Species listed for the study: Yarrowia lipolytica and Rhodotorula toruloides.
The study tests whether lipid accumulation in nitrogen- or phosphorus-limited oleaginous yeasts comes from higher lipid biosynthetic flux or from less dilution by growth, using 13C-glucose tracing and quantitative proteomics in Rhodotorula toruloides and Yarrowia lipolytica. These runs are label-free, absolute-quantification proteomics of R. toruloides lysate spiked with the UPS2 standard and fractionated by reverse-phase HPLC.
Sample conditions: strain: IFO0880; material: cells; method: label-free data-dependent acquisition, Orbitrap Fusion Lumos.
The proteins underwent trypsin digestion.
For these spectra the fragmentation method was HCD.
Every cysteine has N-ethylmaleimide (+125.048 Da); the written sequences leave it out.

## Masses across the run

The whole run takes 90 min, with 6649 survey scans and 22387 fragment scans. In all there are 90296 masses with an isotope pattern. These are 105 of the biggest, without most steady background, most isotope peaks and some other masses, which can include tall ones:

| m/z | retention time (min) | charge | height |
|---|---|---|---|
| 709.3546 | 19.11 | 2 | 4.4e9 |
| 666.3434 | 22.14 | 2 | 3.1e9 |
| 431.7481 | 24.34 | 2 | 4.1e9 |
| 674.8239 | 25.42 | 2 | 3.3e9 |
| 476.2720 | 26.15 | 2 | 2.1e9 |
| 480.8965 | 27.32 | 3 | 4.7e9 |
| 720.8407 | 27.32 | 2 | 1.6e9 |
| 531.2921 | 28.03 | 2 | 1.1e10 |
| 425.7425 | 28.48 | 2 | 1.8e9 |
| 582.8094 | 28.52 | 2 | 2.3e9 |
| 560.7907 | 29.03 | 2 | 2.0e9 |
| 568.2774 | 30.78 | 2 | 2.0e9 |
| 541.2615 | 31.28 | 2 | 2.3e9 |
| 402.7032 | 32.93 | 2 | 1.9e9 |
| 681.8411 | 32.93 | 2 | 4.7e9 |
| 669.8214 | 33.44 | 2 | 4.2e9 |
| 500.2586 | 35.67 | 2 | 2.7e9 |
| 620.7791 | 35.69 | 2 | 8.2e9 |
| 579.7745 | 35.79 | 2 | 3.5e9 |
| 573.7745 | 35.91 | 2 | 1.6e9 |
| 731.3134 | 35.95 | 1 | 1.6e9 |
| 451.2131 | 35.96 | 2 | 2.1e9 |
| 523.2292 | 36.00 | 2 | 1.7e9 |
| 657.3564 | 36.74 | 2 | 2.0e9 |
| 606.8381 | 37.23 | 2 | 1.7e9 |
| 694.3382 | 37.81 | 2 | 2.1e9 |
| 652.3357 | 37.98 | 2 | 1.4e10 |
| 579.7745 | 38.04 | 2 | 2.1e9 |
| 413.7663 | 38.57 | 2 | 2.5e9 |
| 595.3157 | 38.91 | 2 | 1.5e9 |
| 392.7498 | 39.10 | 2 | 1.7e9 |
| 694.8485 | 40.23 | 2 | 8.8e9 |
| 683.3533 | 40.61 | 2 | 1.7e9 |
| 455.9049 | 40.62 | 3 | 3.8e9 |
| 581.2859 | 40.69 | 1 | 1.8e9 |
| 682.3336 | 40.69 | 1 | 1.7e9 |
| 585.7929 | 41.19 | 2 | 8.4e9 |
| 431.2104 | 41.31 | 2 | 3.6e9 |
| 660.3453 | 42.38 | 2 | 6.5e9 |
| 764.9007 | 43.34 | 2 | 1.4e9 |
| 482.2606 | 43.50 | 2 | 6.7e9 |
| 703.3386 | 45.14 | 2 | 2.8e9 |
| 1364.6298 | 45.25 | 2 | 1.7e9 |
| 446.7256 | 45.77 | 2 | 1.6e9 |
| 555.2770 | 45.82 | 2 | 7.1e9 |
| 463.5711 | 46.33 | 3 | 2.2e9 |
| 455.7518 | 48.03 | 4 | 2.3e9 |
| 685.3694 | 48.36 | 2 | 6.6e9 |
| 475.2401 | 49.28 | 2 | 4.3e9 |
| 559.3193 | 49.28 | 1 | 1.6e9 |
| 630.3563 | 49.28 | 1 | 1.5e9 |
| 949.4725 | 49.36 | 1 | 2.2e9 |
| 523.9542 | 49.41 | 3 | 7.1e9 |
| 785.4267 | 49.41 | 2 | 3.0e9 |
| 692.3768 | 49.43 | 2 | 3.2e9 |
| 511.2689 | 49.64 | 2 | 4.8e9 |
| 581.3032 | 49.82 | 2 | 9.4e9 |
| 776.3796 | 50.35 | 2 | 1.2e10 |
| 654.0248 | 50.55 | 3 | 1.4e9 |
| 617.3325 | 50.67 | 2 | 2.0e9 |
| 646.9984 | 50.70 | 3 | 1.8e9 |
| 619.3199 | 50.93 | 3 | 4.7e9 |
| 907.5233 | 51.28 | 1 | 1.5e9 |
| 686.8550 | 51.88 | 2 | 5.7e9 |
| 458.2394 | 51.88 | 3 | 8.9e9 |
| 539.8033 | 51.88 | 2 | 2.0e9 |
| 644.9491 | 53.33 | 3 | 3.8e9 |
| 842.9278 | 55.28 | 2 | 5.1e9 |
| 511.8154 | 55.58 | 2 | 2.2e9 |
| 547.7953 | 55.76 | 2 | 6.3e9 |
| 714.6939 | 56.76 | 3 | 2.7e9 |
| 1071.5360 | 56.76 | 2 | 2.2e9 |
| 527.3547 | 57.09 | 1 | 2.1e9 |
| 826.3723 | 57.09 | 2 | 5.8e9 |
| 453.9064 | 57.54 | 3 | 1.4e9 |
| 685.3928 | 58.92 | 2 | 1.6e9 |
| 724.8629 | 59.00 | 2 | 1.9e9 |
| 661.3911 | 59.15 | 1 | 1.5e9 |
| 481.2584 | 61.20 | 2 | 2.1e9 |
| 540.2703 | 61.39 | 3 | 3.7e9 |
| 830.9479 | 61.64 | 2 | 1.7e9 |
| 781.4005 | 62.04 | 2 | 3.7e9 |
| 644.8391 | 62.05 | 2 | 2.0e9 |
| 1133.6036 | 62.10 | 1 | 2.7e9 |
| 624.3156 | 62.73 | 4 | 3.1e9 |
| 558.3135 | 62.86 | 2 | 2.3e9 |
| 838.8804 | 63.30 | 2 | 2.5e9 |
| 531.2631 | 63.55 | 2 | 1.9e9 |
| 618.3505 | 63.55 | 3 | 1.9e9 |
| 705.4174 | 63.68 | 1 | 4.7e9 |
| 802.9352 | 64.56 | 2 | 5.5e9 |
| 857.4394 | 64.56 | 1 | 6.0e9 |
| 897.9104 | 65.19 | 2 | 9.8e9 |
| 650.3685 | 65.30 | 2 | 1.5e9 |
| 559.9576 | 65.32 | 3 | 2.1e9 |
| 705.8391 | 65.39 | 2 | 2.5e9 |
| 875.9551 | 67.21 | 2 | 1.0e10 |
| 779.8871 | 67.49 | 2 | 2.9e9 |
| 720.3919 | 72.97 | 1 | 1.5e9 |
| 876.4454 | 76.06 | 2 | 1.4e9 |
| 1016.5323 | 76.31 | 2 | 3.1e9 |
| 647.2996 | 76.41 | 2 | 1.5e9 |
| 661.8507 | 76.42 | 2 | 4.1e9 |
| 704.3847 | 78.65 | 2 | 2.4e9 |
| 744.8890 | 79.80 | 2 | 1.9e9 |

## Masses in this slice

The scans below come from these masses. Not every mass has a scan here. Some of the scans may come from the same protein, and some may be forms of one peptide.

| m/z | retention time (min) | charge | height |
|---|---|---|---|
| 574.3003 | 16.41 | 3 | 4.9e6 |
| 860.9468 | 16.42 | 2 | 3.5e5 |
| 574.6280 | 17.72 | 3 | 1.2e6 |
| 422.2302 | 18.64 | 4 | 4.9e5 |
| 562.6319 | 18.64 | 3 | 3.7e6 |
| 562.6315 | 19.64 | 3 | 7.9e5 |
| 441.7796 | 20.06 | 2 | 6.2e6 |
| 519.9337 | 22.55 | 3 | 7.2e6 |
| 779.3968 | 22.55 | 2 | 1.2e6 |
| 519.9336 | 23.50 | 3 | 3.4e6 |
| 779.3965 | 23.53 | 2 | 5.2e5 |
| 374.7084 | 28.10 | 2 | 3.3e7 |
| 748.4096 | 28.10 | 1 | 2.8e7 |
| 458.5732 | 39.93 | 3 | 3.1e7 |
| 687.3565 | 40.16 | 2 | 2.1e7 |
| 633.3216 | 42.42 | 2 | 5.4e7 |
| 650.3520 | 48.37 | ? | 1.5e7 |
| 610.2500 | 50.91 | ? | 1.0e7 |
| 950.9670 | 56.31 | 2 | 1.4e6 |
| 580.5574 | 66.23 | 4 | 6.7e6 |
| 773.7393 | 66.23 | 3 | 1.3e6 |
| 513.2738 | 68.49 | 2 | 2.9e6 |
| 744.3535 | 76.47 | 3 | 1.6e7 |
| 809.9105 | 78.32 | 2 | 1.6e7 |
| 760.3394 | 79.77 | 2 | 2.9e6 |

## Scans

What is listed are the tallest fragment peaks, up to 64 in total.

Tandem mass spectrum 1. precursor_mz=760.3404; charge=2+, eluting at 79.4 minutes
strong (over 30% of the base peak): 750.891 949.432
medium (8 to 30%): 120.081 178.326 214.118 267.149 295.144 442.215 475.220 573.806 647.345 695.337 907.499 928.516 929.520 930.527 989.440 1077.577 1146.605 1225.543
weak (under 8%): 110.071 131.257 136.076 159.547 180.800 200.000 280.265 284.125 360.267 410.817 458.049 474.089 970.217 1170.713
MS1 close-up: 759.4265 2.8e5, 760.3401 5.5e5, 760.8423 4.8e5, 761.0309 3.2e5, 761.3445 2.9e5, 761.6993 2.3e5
Suggested sequence: FFFEPAAFDEDGK (90%)
Assignments: y9 949.432, y9 2+ 475.220, y11 1225.543, b2 295.144, b3 442.215, a2 267.149, imm. F 120.081

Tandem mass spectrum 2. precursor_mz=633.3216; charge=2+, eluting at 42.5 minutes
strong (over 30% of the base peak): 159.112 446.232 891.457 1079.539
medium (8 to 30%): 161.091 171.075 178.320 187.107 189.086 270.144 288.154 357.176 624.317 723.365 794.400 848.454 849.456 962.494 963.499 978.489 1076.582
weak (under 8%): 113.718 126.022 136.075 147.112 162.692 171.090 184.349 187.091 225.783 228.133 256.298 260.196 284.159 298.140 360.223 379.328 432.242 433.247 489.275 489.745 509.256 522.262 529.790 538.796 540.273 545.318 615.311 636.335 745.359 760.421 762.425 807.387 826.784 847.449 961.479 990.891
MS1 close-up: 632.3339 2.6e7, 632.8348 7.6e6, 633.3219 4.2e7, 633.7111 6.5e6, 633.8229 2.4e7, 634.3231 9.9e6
Suggested sequence: SVTSPASFENVK (99%)
Assignments: y1 147.112, y3 360.223, y4 489.275, y5 636.335, y6 723.365, y7 794.400, y8 891.457, y8 2+ 446.232, y9 978.489, y9 2+ 489.745, y10 1079.539, y10 2+ 540.273, b2 187.107, b3 288.154, y9-NH3 961.479, b3-H2O 270.144, b4-H2O 357.176, a2 159.112, precursor-H2O 2+ 624.317, int TS-CO 161.091, int TS-H2O 171.075, int TS 189.086

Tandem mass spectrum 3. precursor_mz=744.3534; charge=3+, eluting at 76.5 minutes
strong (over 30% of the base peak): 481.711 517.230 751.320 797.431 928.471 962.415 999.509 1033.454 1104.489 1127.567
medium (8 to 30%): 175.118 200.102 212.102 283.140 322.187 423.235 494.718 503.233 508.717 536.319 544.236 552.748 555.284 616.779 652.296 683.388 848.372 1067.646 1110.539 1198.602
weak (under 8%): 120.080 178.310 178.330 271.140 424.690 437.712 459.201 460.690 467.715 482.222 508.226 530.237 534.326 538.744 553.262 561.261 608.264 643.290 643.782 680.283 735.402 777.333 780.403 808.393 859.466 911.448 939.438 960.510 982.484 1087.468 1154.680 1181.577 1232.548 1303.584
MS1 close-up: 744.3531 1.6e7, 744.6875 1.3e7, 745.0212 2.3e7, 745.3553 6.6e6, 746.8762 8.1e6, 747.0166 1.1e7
Suggested sequence: INHSCAPNAAQAMNFITFR (99%)
Assignments: y1 175.118, y2 322.187, y3 423.235, y4 536.319, y5 683.388, y6 797.431, y7 928.471, y8 999.509, y9 1127.567, y10 1198.602, b5 680.283, b6 751.320, b7 848.372, b7 2+ 424.690, b8 962.415, b8 2+ 481.711, b9 1033.454, b9 2+ 517.230, b10 1104.489, b10 2+ 552.748, b11 1232.548, b11 2+ 616.779, b12 1303.584, b12 2+ 652.296, y6-NH3 780.403, y7-NH3 911.448, y8-NH3 982.484, y9-NH3 1110.539, y9-H2O 2+ 555.284, y10-NH3 1181.577, b9-H2O 2+ 508.226, b9-NH3 2+ 508.717, b10-NH3 1087.468, b10-NH3 2+ 544.236, b11-NH3 2+ 608.264, b12-H2O 2+ 643.290, b12-NH3 2+ 643.782, int AQ 200.102, int PN 212.102, int AAQ 271.140, int APN 283.140, imm. F 120.080

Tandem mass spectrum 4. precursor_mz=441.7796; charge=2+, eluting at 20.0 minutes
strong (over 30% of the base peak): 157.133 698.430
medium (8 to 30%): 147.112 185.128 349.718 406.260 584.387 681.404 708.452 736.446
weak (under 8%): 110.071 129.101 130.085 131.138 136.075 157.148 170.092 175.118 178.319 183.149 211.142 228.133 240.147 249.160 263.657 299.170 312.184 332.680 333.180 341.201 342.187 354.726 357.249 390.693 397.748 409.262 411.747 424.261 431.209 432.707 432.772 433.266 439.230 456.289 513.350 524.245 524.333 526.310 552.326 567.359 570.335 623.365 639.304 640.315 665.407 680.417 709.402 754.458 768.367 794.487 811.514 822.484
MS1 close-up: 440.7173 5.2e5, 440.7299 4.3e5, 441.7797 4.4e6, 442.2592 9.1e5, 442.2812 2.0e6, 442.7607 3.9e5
Suggested sequence: ALNARPIK (99%)
Assignments: y1 147.112, y3 357.249, y4 513.350, y5 584.387, y6 698.430, y6 2+ 349.718, y7 811.514, y7 2+ 406.260, b2 185.128, b3 299.170, b5 526.310, b5 2+ 263.657, b6 623.365, b6 2+ 312.184, b7 736.446, y1-H2O 129.101, y1-NH3 130.085, y5-NH3 567.359, y6-NH3 681.404, y6-NH3 2+ 341.201, y7-NH3 794.487, y7-NH3 2+ 397.748, a2 157.133, a7 708.452, precursor-H2O 2+ 432.772, precursor-NH3 2+ 433.266, int PI-CO 183.149, int PI 211.142, int LN 228.133, int NAR 342.187

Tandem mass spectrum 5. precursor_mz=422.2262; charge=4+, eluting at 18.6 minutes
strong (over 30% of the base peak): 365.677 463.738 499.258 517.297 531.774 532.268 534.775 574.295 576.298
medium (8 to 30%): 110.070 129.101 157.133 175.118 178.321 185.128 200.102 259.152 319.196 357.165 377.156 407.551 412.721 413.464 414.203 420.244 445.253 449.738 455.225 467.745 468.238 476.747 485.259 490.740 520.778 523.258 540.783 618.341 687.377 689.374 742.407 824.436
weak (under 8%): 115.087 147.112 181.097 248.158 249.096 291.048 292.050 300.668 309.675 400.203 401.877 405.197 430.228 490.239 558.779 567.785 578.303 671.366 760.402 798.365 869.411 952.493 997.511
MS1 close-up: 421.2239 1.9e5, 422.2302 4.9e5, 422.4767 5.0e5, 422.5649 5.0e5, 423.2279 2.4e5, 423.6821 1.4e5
Suggested sequence: KEDGRGSPVAATPTATK (99%)
Assignments: y1 147.112, y2 248.158, y3 319.196, y4 420.244, y5 517.297, y5 2+ 259.152, y6 618.341, y6 2+ 309.675, y7 689.374, b7 2+ 365.677, b8 2+ 414.203, b9 2+ 463.738, b10 997.511, b10 2+ 499.258, b11 2+ 534.775, y1-H2O 129.101, y6-H2O 2+ 300.668, y7-H2O 671.366, y8-H2O 742.407, b7-NH3 2+ 357.165, b8-H2O 2+ 405.197, b9-NH3 2+ 455.225, b10-NH3 2+ 490.740, b12-H2O 2+ 576.298

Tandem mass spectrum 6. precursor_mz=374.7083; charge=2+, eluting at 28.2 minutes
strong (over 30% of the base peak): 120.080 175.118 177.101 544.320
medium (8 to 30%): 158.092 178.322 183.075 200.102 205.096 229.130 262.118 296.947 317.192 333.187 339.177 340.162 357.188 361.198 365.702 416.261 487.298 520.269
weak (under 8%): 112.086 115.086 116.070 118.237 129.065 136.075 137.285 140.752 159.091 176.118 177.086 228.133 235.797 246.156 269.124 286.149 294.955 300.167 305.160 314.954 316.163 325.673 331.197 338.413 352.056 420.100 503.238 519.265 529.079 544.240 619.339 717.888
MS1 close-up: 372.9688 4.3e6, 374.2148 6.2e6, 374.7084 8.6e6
Suggested sequence: GFGAVAAR (99%)
Assignments: y1 175.118, y2 246.156, y3 317.192, y4 416.261, y5 487.298, y6 544.320, b2 205.096, b3 262.118, y1-NH3 158.092, y2-NH3 229.130, y3-NH3 300.167, a2 177.101, precursor-H2O 2+ 365.702, int GA 129.065, int GAV 228.133, imm. R-NH3 112.086, imm. F 120.080

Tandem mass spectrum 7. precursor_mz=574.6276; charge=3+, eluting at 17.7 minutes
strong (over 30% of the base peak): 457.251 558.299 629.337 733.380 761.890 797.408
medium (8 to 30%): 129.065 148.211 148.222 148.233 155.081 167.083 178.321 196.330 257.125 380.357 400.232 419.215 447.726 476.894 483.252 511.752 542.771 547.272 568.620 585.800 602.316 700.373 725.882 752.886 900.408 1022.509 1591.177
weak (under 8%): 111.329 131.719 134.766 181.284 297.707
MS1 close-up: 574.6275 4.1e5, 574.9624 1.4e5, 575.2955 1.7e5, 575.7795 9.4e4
Suggested sequence: GAAGPARPAGSQ[Deamidated]AATGPQR (85%); or anything else (15%)
Assignments: y3 400.232, y4 457.251, y5 558.299, y6 629.337, y7 700.373, y15 2+ 733.380, y16 2+ 761.890, y17 2+ 797.408, b2 129.065, b4 257.125, b12 1022.509, b12 2+ 511.752, b13 2+ 547.272, y16-H2O 2+ 752.886, precursor-H2O 3+ 568.620, int GP 155.081

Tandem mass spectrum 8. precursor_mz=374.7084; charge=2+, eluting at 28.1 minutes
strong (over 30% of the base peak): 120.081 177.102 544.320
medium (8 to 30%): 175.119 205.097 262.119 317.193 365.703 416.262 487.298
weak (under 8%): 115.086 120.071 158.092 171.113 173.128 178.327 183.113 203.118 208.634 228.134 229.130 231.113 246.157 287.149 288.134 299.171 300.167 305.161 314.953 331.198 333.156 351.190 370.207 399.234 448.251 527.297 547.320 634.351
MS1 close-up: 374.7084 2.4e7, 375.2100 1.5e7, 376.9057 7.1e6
The same precursor as scan 6 and at about the same time. The peaks in common include scan 6's b2, b3, y1, y2, y3, y4, y5 and y6.
Suggested sequence: GFGAVAAR (99%)
Assignments: y1 175.119, y2 246.157, y3 317.193, y4 416.262, y4 2+ 208.634, y5 487.298, y6 544.320, b2 205.097, b3 262.119, b4 333.156, y1-NH3 158.092, y2-NH3 229.130, y3-NH3 300.167, y4-NH3 399.234, y6-NH3 527.297, a2 177.102, a4 305.161, precursor-H2O 2+ 365.703, int AV 171.113, int GAV 228.134, int GAVA 299.171, imm. F 120.081

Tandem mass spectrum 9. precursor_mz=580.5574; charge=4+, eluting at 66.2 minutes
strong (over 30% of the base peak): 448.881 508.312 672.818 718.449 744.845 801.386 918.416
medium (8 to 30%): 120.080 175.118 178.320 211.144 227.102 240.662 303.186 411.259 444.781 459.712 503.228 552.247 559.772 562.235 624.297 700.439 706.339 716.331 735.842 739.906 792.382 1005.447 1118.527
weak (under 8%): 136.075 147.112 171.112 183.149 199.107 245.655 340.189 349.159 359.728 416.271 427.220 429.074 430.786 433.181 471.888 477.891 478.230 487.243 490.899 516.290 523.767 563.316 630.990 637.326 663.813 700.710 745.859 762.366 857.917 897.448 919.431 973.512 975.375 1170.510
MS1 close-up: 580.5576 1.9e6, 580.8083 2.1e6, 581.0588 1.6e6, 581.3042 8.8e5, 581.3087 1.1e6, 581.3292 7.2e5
Suggested sequence: PLVTPPLLGSPELSPDHQHER (99%)
Assignments: y1 175.118, y5 706.339, y7 918.416, y7 2+ 459.712, y8 1005.447, y8 2+ 503.228, y9 1118.527, y9 2+ 559.772, y10 2+ 624.297, y11 2+ 672.818, y11 3+ 448.881, y12 2+ 716.331, y12 3+ 477.891, y13 2+ 744.845, y14 2+ 801.386, b2 211.144, b4 411.259, b5 508.312, b7 718.449, y4-NH3 552.247, y11-H2O 2+ 663.813, y13-H2O 2+ 735.842, y14-H2O 2+ 792.382, y16-H2O 2+ 897.448, b7-H2O 700.439, a2 183.149, int LG 171.112, int TP 199.107, int PE 227.102, int PEL 340.189, int SPEL 427.220, y12 3+ 13C 478.230

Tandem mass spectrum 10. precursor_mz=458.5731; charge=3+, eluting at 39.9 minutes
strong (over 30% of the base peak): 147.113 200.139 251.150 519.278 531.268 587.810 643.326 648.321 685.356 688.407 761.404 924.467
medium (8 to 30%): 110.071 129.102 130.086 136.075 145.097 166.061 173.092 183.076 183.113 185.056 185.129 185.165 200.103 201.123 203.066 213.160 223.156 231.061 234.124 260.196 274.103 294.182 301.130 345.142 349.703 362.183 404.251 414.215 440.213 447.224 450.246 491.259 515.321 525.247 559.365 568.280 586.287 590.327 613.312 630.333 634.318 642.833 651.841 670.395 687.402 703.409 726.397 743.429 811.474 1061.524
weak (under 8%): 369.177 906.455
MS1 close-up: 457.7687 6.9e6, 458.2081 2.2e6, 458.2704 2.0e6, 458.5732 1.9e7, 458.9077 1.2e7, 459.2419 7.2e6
Suggested sequence: AQIHYLEDGSIK (99%)
Assignments: y1 147.113, y2 260.196, y4 404.251, y5 519.278, y6 648.321, y7 761.404, y8 924.467, y9 1061.524, y9 2+ 531.268, y10 2+ 587.810, y11 2+ 651.841, b2 200.103, b4 450.246, b5 613.312, b6 726.397, y1-H2O 129.102, y1-NH3 130.086, y8-H2O 906.455, y11-H2O 2+ 642.833, y11-NH3 2+ 643.326, b2-NH3 183.076, int SI-H2O 183.113, int SI 201.123, int IH-CO 223.156, int IH 251.150, int HY 301.130, int IHY 414.215, imm. H 110.071, imm. Y 136.075

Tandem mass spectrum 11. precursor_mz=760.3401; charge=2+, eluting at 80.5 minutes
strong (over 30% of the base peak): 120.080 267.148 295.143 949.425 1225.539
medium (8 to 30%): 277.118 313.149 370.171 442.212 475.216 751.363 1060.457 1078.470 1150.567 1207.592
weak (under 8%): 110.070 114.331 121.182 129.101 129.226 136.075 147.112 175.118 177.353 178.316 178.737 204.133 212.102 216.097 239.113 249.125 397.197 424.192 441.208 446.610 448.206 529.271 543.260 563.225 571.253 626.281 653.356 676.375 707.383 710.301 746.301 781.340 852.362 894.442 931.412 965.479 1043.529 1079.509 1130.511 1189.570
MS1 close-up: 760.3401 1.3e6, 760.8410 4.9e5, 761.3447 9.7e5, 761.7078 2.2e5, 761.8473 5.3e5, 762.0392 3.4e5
The same precursor as scan 1. Recurring here: scan 1's b2, b3, y9, y9 2+ and y11.
Suggested sequence: FFFEPAAFDEDGK (99%)
Assignments: y1 147.112, y2 204.133, y4 448.206, y5 563.225, y6 710.301, y7 781.340, y8 852.362, y9 949.425, y9 2+ 475.216, y10 1078.470, y11 1225.539, b2 295.143, b3 442.212, b4 571.253, y1-H2O 129.101, y9-H2O 931.412, y10-H2O 1060.457, a2 267.148, a4 543.260, int FE-CO 249.125, int FE 277.118, imm. F 120.080

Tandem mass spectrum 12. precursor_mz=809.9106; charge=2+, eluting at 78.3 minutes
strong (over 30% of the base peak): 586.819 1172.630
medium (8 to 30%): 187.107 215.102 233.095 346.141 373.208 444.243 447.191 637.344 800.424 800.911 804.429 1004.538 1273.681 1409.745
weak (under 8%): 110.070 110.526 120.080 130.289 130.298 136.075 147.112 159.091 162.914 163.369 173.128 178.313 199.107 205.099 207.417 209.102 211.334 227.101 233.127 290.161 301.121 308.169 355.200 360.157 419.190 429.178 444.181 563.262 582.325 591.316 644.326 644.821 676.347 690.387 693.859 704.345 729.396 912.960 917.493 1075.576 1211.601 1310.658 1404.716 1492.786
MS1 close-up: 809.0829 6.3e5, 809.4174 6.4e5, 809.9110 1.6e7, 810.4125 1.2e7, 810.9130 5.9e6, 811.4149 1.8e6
Suggested sequence: DVMTPASLNVFAPEK (99%)
Assignments: y1 147.112, y3 373.208, y4 444.243, y5 591.316, y6 690.387, y7 804.429, y8 917.493, y9 1004.538, y10 1075.576, y11 1172.630, y11 2+ 586.819, y12 1273.681, y12 2+ 637.344, y13 1404.716, b2 215.102, b3 346.141, b4 447.191, y3-H2O 355.200, y13-H2O 2+ 693.859, b4-H2O 429.178, a2 187.107, precursor-H2O 2+ 800.911, int TP 199.107, int MT-CO 205.099, int PE 227.101, int MT 233.095, int PASLNV 582.325, imm. F 120.080

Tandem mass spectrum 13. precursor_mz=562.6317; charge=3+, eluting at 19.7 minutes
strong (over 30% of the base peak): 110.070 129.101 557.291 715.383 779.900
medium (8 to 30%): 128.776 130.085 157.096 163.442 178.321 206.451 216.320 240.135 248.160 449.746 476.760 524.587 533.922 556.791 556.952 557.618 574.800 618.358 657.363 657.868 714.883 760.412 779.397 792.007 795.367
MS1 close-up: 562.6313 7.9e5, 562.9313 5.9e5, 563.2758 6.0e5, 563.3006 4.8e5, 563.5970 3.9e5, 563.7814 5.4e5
Suggested sequence: KEDGRGSPVAATPTATK (90%)
Assignments: y2 248.160, y6 618.358, y8 760.412, y14 2+ 657.363, y15 2+ 714.883, y16 2+ 779.397, y1-H2O 129.101, y1-NH3 130.085, b2-H2O 240.135, precursor-NH3 3+ 556.952, y14 2+ 13C 657.868

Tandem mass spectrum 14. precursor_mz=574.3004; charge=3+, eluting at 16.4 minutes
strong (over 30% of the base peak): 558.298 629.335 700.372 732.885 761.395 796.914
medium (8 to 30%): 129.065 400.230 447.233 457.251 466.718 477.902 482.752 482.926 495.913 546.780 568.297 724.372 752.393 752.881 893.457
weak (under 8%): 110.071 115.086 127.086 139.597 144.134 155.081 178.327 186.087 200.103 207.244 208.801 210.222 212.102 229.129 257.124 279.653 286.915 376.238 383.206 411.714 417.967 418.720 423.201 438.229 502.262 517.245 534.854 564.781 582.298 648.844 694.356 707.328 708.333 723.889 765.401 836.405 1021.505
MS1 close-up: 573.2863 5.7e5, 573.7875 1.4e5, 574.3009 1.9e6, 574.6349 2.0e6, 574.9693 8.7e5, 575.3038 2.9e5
Against scan 7, this peptide measures about 0.98 Da lighter. The peaks in common include that scan's b2, b4, y3, y4, y5, y6 and y7. Moved by the same mass, divided by the ion's charge: scan 7's b13 2+ to 546.780, y15 2+ to 732.885, y16 2+ to 761.395, y17 2+ to 796.914.
Suggested sequence: GAAGPARPAGSQAATGPQR (99%)
Assignments: y3 400.230, y4 457.251, y4 2+ 229.129, y5 558.298, y5 2+ 279.653, y6 629.335, y7 700.372, y13 2+ 648.844, y15 2+ 732.885, y16 2+ 761.395, y17 2+ 796.914, b2 129.065, b3 200.103, b4 257.124, b11 893.457, b11 2+ 447.233, b13 2+ 546.780, b14 2+ 582.298, y3-NH3 383.206, y15-NH3 2+ 724.372, y16-H2O 2+ 752.393, y16-NH3 2+ 752.881, b11-H2O 2+ 438.229, precursor-H2O 3+ 568.297, int GP-CO 127.086, int GP 155.081

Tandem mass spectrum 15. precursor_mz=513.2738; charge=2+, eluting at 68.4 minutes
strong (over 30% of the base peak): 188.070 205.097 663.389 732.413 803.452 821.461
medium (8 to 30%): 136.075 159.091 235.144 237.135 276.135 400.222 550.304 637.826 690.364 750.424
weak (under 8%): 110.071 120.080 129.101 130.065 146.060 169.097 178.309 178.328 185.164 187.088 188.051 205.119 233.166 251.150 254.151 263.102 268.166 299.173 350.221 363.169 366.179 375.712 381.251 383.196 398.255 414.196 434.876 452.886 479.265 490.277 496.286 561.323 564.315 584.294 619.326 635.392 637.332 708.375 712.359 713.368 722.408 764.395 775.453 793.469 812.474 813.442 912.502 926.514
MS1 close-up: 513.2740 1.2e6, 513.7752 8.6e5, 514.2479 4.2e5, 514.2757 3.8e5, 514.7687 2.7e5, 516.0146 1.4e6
Suggested sequence: VHLEALSAW (99%)
Assignments: y1 205.097, y2 276.135, y3 363.169, b2 237.135, b3 350.221, b4 479.265, b5 550.304, b6 663.389, b7 750.424, b7 2+ 375.712, b8 821.461, y1-H2O 187.088, b7-H2O 732.413, b8-H2O 803.452, a6 635.392, a8 793.469, int HL 251.150, imm. H 110.071, imm. W 159.091

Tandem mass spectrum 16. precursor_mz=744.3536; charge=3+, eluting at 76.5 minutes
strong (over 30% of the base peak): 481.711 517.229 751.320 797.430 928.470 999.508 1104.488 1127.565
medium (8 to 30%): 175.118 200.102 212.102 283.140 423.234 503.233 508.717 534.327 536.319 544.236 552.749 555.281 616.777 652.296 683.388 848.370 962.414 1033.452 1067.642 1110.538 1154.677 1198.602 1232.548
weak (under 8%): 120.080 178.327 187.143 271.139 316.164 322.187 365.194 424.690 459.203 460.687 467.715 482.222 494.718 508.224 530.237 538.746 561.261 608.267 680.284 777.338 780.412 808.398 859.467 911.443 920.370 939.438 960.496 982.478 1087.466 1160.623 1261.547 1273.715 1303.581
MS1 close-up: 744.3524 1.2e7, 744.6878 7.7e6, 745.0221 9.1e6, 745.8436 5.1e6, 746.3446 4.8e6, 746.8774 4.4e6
Same precursor as scan 3 and at about the same time. Recurring here: that scan's y3, y4, y5, y6, y7, y8, y9 and y10.
Suggested sequence: INHSCAPNAAQAMNFITFR (99%)
Assignments: y1 175.118, y2 322.187, y3 423.234, y4 536.319, y5 683.388, y6 797.430, y7 928.470, y8 999.508, y9 1127.565, y10 1198.602, b3 365.194, b5 680.284, b6 751.320, b7 848.370, b7 2+ 424.690, b8 962.414, b8 2+ 481.711, b9 1033.452, b9 2+ 517.229, b10 1104.488, b10 2+ 552.749, b11 1232.548, b11 2+ 616.777, b12 1303.581, b12 2+ 652.296, y7-NH3 911.443, y8-NH3 982.478, y9-NH3 1110.538, y9-H2O 2+ 555.281, b9-H2O 2+ 508.224, b9-NH3 2+ 508.717, b10-NH3 1087.466, b10-NH3 2+ 544.236, b11-NH3 2+ 608.267, int AQ 200.102, int PN 212.102, int AAQ 271.139, int APN 283.140, imm. F 120.080

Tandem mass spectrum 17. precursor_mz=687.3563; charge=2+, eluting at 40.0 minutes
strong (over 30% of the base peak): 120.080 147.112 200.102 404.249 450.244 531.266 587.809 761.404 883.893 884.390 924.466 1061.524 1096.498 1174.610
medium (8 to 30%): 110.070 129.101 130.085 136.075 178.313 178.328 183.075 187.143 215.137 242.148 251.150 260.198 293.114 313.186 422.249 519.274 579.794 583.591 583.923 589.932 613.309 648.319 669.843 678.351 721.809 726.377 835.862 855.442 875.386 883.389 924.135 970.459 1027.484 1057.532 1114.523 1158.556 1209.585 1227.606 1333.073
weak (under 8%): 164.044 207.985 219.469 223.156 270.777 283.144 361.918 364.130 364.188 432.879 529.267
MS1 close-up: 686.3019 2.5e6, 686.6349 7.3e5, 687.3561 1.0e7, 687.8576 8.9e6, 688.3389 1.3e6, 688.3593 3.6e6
Same neutral mass as scan 10, in a different charge state and at about the same time. The peaks in common include scan 10's y4, y5, y6, y7, y8, y9, y9 2+ and y10 2+.
Suggested sequence: AQIHYLEDGSIK (99%)
Assignments: y1 147.112, y2 260.198, y4 404.249, y5 519.274, y6 648.319, y7 761.404, y8 924.466, y9 1061.524, y9 2+ 531.266, y10 1174.610, y10 2+ 587.809, b2 200.102, b3 313.186, b4 450.244, b5 613.309, b7 855.442, b8 970.459, b9 1027.484, b10 1114.523, b11 1227.606, y1-H2O 129.101, y1-NH3 130.085, b2-NH3 183.075, b10-H2O 1096.498, b11-H2O 1209.585, a4 422.249, precursor-H2O 2+ 678.351, int IH-CO 223.156, int QI 242.148, int IH 251.150, imm. H 110.070, imm. Y 136.075

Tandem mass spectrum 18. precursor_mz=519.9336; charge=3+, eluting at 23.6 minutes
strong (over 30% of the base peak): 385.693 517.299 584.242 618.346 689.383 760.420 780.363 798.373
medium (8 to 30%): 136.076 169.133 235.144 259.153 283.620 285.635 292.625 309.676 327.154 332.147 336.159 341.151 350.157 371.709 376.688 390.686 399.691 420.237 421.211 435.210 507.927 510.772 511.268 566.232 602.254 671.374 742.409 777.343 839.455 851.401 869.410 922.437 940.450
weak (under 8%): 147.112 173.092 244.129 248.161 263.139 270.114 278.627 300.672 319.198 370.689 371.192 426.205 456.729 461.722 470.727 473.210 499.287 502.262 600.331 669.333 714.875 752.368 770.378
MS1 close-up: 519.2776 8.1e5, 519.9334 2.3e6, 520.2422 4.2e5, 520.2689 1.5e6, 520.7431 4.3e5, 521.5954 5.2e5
Relative to scan 13, the neutral mass is about 128.09 Da lighter. Recurring here: scan 13's y2, y6, y8 and y15 2+.
Suggested sequence: EDGRGSPVAATPTATK (99%)
Assignments: y1 147.112, y2 248.161, y3 319.198, y5 517.299, y5 2+ 259.153, y6 618.346, y6 2+ 309.676, y7 689.383, y8 760.420, y15 2+ 714.875, b6 602.254, b7 2+ 350.157, b8 798.373, b8 2+ 399.691, b9 869.410, b9 2+ 435.210, b10 940.450, b10 2+ 470.727, y5-H2O 499.287, y6-H2O 600.331, y6-H2O 2+ 300.672, y7-H2O 671.374, y8-H2O 742.409, y8-H2O 2+ 371.709, b6-H2O 584.242, b6-H2O 2+ 292.625, b7-H2O 2+ 341.151, b8-H2O 780.363, b8-H2O 2+ 390.686, b9-H2O 851.401, b9-H2O 2+ 426.205, b10-H2O 922.437, b10-H2O 2+ 461.722, a8 770.378, int AT 173.092, int AAT 244.129, int ATPT 371.192

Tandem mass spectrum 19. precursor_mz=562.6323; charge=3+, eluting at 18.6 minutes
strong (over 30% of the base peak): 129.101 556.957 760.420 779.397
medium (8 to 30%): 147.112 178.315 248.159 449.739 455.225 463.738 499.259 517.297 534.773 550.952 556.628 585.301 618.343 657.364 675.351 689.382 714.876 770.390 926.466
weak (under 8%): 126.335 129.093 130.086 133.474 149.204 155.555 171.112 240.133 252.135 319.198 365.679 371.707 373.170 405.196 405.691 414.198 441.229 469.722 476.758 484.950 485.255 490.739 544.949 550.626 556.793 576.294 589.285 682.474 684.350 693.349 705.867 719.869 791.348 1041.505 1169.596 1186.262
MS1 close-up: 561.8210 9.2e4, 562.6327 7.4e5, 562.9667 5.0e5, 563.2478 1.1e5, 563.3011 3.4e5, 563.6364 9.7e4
The same neutral mass as scan 5, in a different charge state and at about the same time. Recurring here: scan 5's b10 2+, b11 2+, y1, y2, y3, y5, y6 and y7.
Suggested sequence: KEDGRGSPVAATPTATK (99%)
Assignments: y1 147.112, y2 248.159, y3 319.198, y5 517.297, y6 618.343, y7 689.382, y8 760.420, y14 2+ 657.364, y15 2+ 714.876, y16 2+ 779.397, b3 373.170, b7 2+ 365.679, b8 2+ 414.198, b9 926.466, b9 2+ 463.738, b10 2+ 499.259, b11 2+ 534.773, b12 1169.596, b12 2+ 585.301, b14 2+ 684.350, b15 2+ 719.869, b16 2+ 770.390, y1-H2O 129.101, y1-NH3 130.086, y8-H2O 2+ 371.707, y15-H2O 2+ 705.867, b2-H2O 240.133, b8-H2O 2+ 405.196, b8-NH3 2+ 405.691, b9-NH3 2+ 455.225, b10-NH3 2+ 490.739, b12-H2O 2+ 576.294, b14-H2O 2+ 675.351, precursor-H2O 3+ 556.628, precursor-NH3 3+ 556.957, int VA 171.112

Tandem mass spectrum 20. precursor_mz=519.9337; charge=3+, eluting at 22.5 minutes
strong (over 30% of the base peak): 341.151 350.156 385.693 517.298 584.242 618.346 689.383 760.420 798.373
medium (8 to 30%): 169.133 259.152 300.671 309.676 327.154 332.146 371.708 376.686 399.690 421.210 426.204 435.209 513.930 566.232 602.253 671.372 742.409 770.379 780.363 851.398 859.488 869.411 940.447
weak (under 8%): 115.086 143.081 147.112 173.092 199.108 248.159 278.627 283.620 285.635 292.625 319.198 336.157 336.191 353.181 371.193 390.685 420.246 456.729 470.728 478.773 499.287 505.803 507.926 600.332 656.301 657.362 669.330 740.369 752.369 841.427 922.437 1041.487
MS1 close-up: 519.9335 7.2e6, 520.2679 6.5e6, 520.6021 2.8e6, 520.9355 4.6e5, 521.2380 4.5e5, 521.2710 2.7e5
The same precursor as scan 18. Recurring here: that scan's y2, y3, y5, y5 2+, y6, y6 2+, y7 and y8.
Suggested sequence: EDGRGSPVAATPTATK (99%)
Assignments: y1 147.112, y2 248.159, y3 319.198, y4 420.246, y5 517.298, y5 2+ 259.152, y6 618.346, y6 2+ 309.676, y7 689.383, y8 760.420, y9 859.488, y10 2+ 478.773, y14 2+ 657.362, b6 602.253, b7 2+ 350.156, b8 798.373, b8 2+ 399.690, b9 869.411, b9 2+ 435.209, b10 940.447, b10 2+ 470.728, b11 1041.487, y5-H2O 499.287, y6-H2O 600.332, y6-H2O 2+ 300.671, y7-H2O 671.372, y7-H2O 2+ 336.191, y8-H2O 742.409, y8-H2O 2+ 371.708, b6-H2O 584.242, b6-H2O 2+ 292.625, b7-H2O 2+ 341.151, b8-H2O 780.363, b8-H2O 2+ 390.685, b9-H2O 851.398, b9-H2O 2+ 426.204, b10-H2O 922.437, a8 770.379, precursor-H2O 3+ 513.930, int AA-CO 115.086, int AA 143.081, int AT 173.092, int TP 199.108, int ATPT 371.193

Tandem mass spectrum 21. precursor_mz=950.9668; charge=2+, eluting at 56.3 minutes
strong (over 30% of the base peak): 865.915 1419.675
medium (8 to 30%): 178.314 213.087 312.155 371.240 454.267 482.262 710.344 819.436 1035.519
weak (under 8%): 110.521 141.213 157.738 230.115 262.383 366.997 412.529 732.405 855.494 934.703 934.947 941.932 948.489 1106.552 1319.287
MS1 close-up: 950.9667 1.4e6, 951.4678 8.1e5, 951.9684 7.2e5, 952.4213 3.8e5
Suggested sequence: GLPDVPESASESPTYPVR (90%)
Assignments: y3 371.240, y6 732.405, y7 819.436, y8 948.489, y9 1035.519, y10 1106.552, y13 1419.675, y13 2+ 710.344, y16 2+ 865.915, b5 482.262, a5 454.267, int PD 213.087, int PDV 312.155

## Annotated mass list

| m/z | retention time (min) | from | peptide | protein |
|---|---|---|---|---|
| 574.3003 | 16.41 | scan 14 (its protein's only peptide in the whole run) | GAAGPARPAGSQAATGPQR | Pre-mRNA-splicing factor PRP46 (A0A0K3C7P3) (rests on one peptide) |
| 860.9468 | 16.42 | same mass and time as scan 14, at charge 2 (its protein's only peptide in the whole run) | GAAGPARPAGSQAATGPQR | Pre-mRNA-splicing factor PRP46 (A0A0K3C7P3) (rests on one peptide) |
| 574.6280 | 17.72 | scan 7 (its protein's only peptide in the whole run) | GAAGPARPAGSQ[Deamidated]AATGPQR | Pre-mRNA-splicing factor PRP46 (A0A0K3C7P3) (rests on one peptide) |
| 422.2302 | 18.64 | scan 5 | KEDGRGSPVAATPTATK | Proteophosphoglycan ppg4 (A0A2S9ZX09) |
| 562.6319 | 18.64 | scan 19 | KEDGRGSPVAATPTATK | Proteophosphoglycan ppg4 (A0A2S9ZX09) |
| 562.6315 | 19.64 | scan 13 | KEDGRGSPVAATPTATK | Proteophosphoglycan ppg4 (A0A2S9ZX09) |
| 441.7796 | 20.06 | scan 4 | ALNARPIK | Spb1 C-terminal domain-domain containing protein (A0A2T0AAY0) |
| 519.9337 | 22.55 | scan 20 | EDGRGSPVAATPTATK | Proteophosphoglycan ppg4 (A0A2S9ZX09) |
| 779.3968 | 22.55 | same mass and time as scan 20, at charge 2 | EDGRGSPVAATPTATK | Proteophosphoglycan ppg4 (A0A2S9ZX09) |
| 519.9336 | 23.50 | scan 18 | EDGRGSPVAATPTATK | Proteophosphoglycan ppg4 (A0A2S9ZX09) |
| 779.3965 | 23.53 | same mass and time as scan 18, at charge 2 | EDGRGSPVAATPTATK | Proteophosphoglycan ppg4 (A0A2S9ZX09) |
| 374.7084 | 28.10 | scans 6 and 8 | GFGAVAAR | SET domain-containing protein (A0A2T0AC28) |
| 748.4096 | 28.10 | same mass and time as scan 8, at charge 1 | GFGAVAAR | SET domain-containing protein (A0A2T0AC28) |
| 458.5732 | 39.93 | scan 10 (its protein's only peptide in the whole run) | AQIHYLEDGSIK | DNA ligase (A0A0K3CUP6) (rests on one peptide) |
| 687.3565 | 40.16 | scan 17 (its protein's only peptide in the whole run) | AQIHYLEDGSIK | DNA ligase (A0A0K3CUP6) (rests on one peptide) |
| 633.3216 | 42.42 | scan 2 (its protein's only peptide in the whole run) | SVTSPASFENVK | Cell division control protein 42 (A0A061BLP8) (rests on one peptide) |
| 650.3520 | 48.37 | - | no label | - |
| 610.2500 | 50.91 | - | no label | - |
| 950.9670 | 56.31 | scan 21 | GLPDVPESASESPTYPVR | Proteophosphoglycan ppg4 (A0A2S9ZX09) |
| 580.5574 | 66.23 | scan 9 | PLVTPPLLGSPELSPDHQHER | Proteophosphoglycan ppg4 (A0A2S9ZX09) |
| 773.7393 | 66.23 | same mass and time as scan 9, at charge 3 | PLVTPPLLGSPELSPDHQHER | Proteophosphoglycan ppg4 (A0A2S9ZX09) |
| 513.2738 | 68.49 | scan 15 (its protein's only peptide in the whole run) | VHLEALSAW | RHTO0S11e06282g1_1 (A0A061B7M6) (rests on one peptide) |
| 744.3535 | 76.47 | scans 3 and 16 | INHSCAPNAAQAMNFITFR | SET domain-containing protein (A0A2T0AC28) |
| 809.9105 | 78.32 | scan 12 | DVMTPASLNVFAPEK | Spb1 C-terminal domain-domain containing protein (A0A2T0AAY0) |
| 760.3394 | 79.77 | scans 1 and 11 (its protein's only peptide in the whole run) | FFFEPAAFDEDGK | Phytanoyl-CoA dioxygenase (A0A2S9ZXH1) (rests on one peptide) |

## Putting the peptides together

- Scans 3, 6, 8 and 16: 2 peptides of SET domain-containing protein (AAT19DRAFT_13616, A0A2T0AC28). These scans cover residues 95-102 and 196-214 of its 348 residues.
- Scans 4 and 12: 2 peptides of Spb1 C-terminal domain-domain containing protein (AAT19DRAFT_14186, A0A2T0AAY0). These scans cover residues 274-288 and 831-838 of its 955 residues.
- Scans 5, 9, 13, 18, 19, 20 and 21: 4 peptides of Proteophosphoglycan ppg4 (AAT19DRAFT_11523, A0A2S9ZX09). These scans cover residues 18-38, 249-265 and 865-882 of its 1197 residues.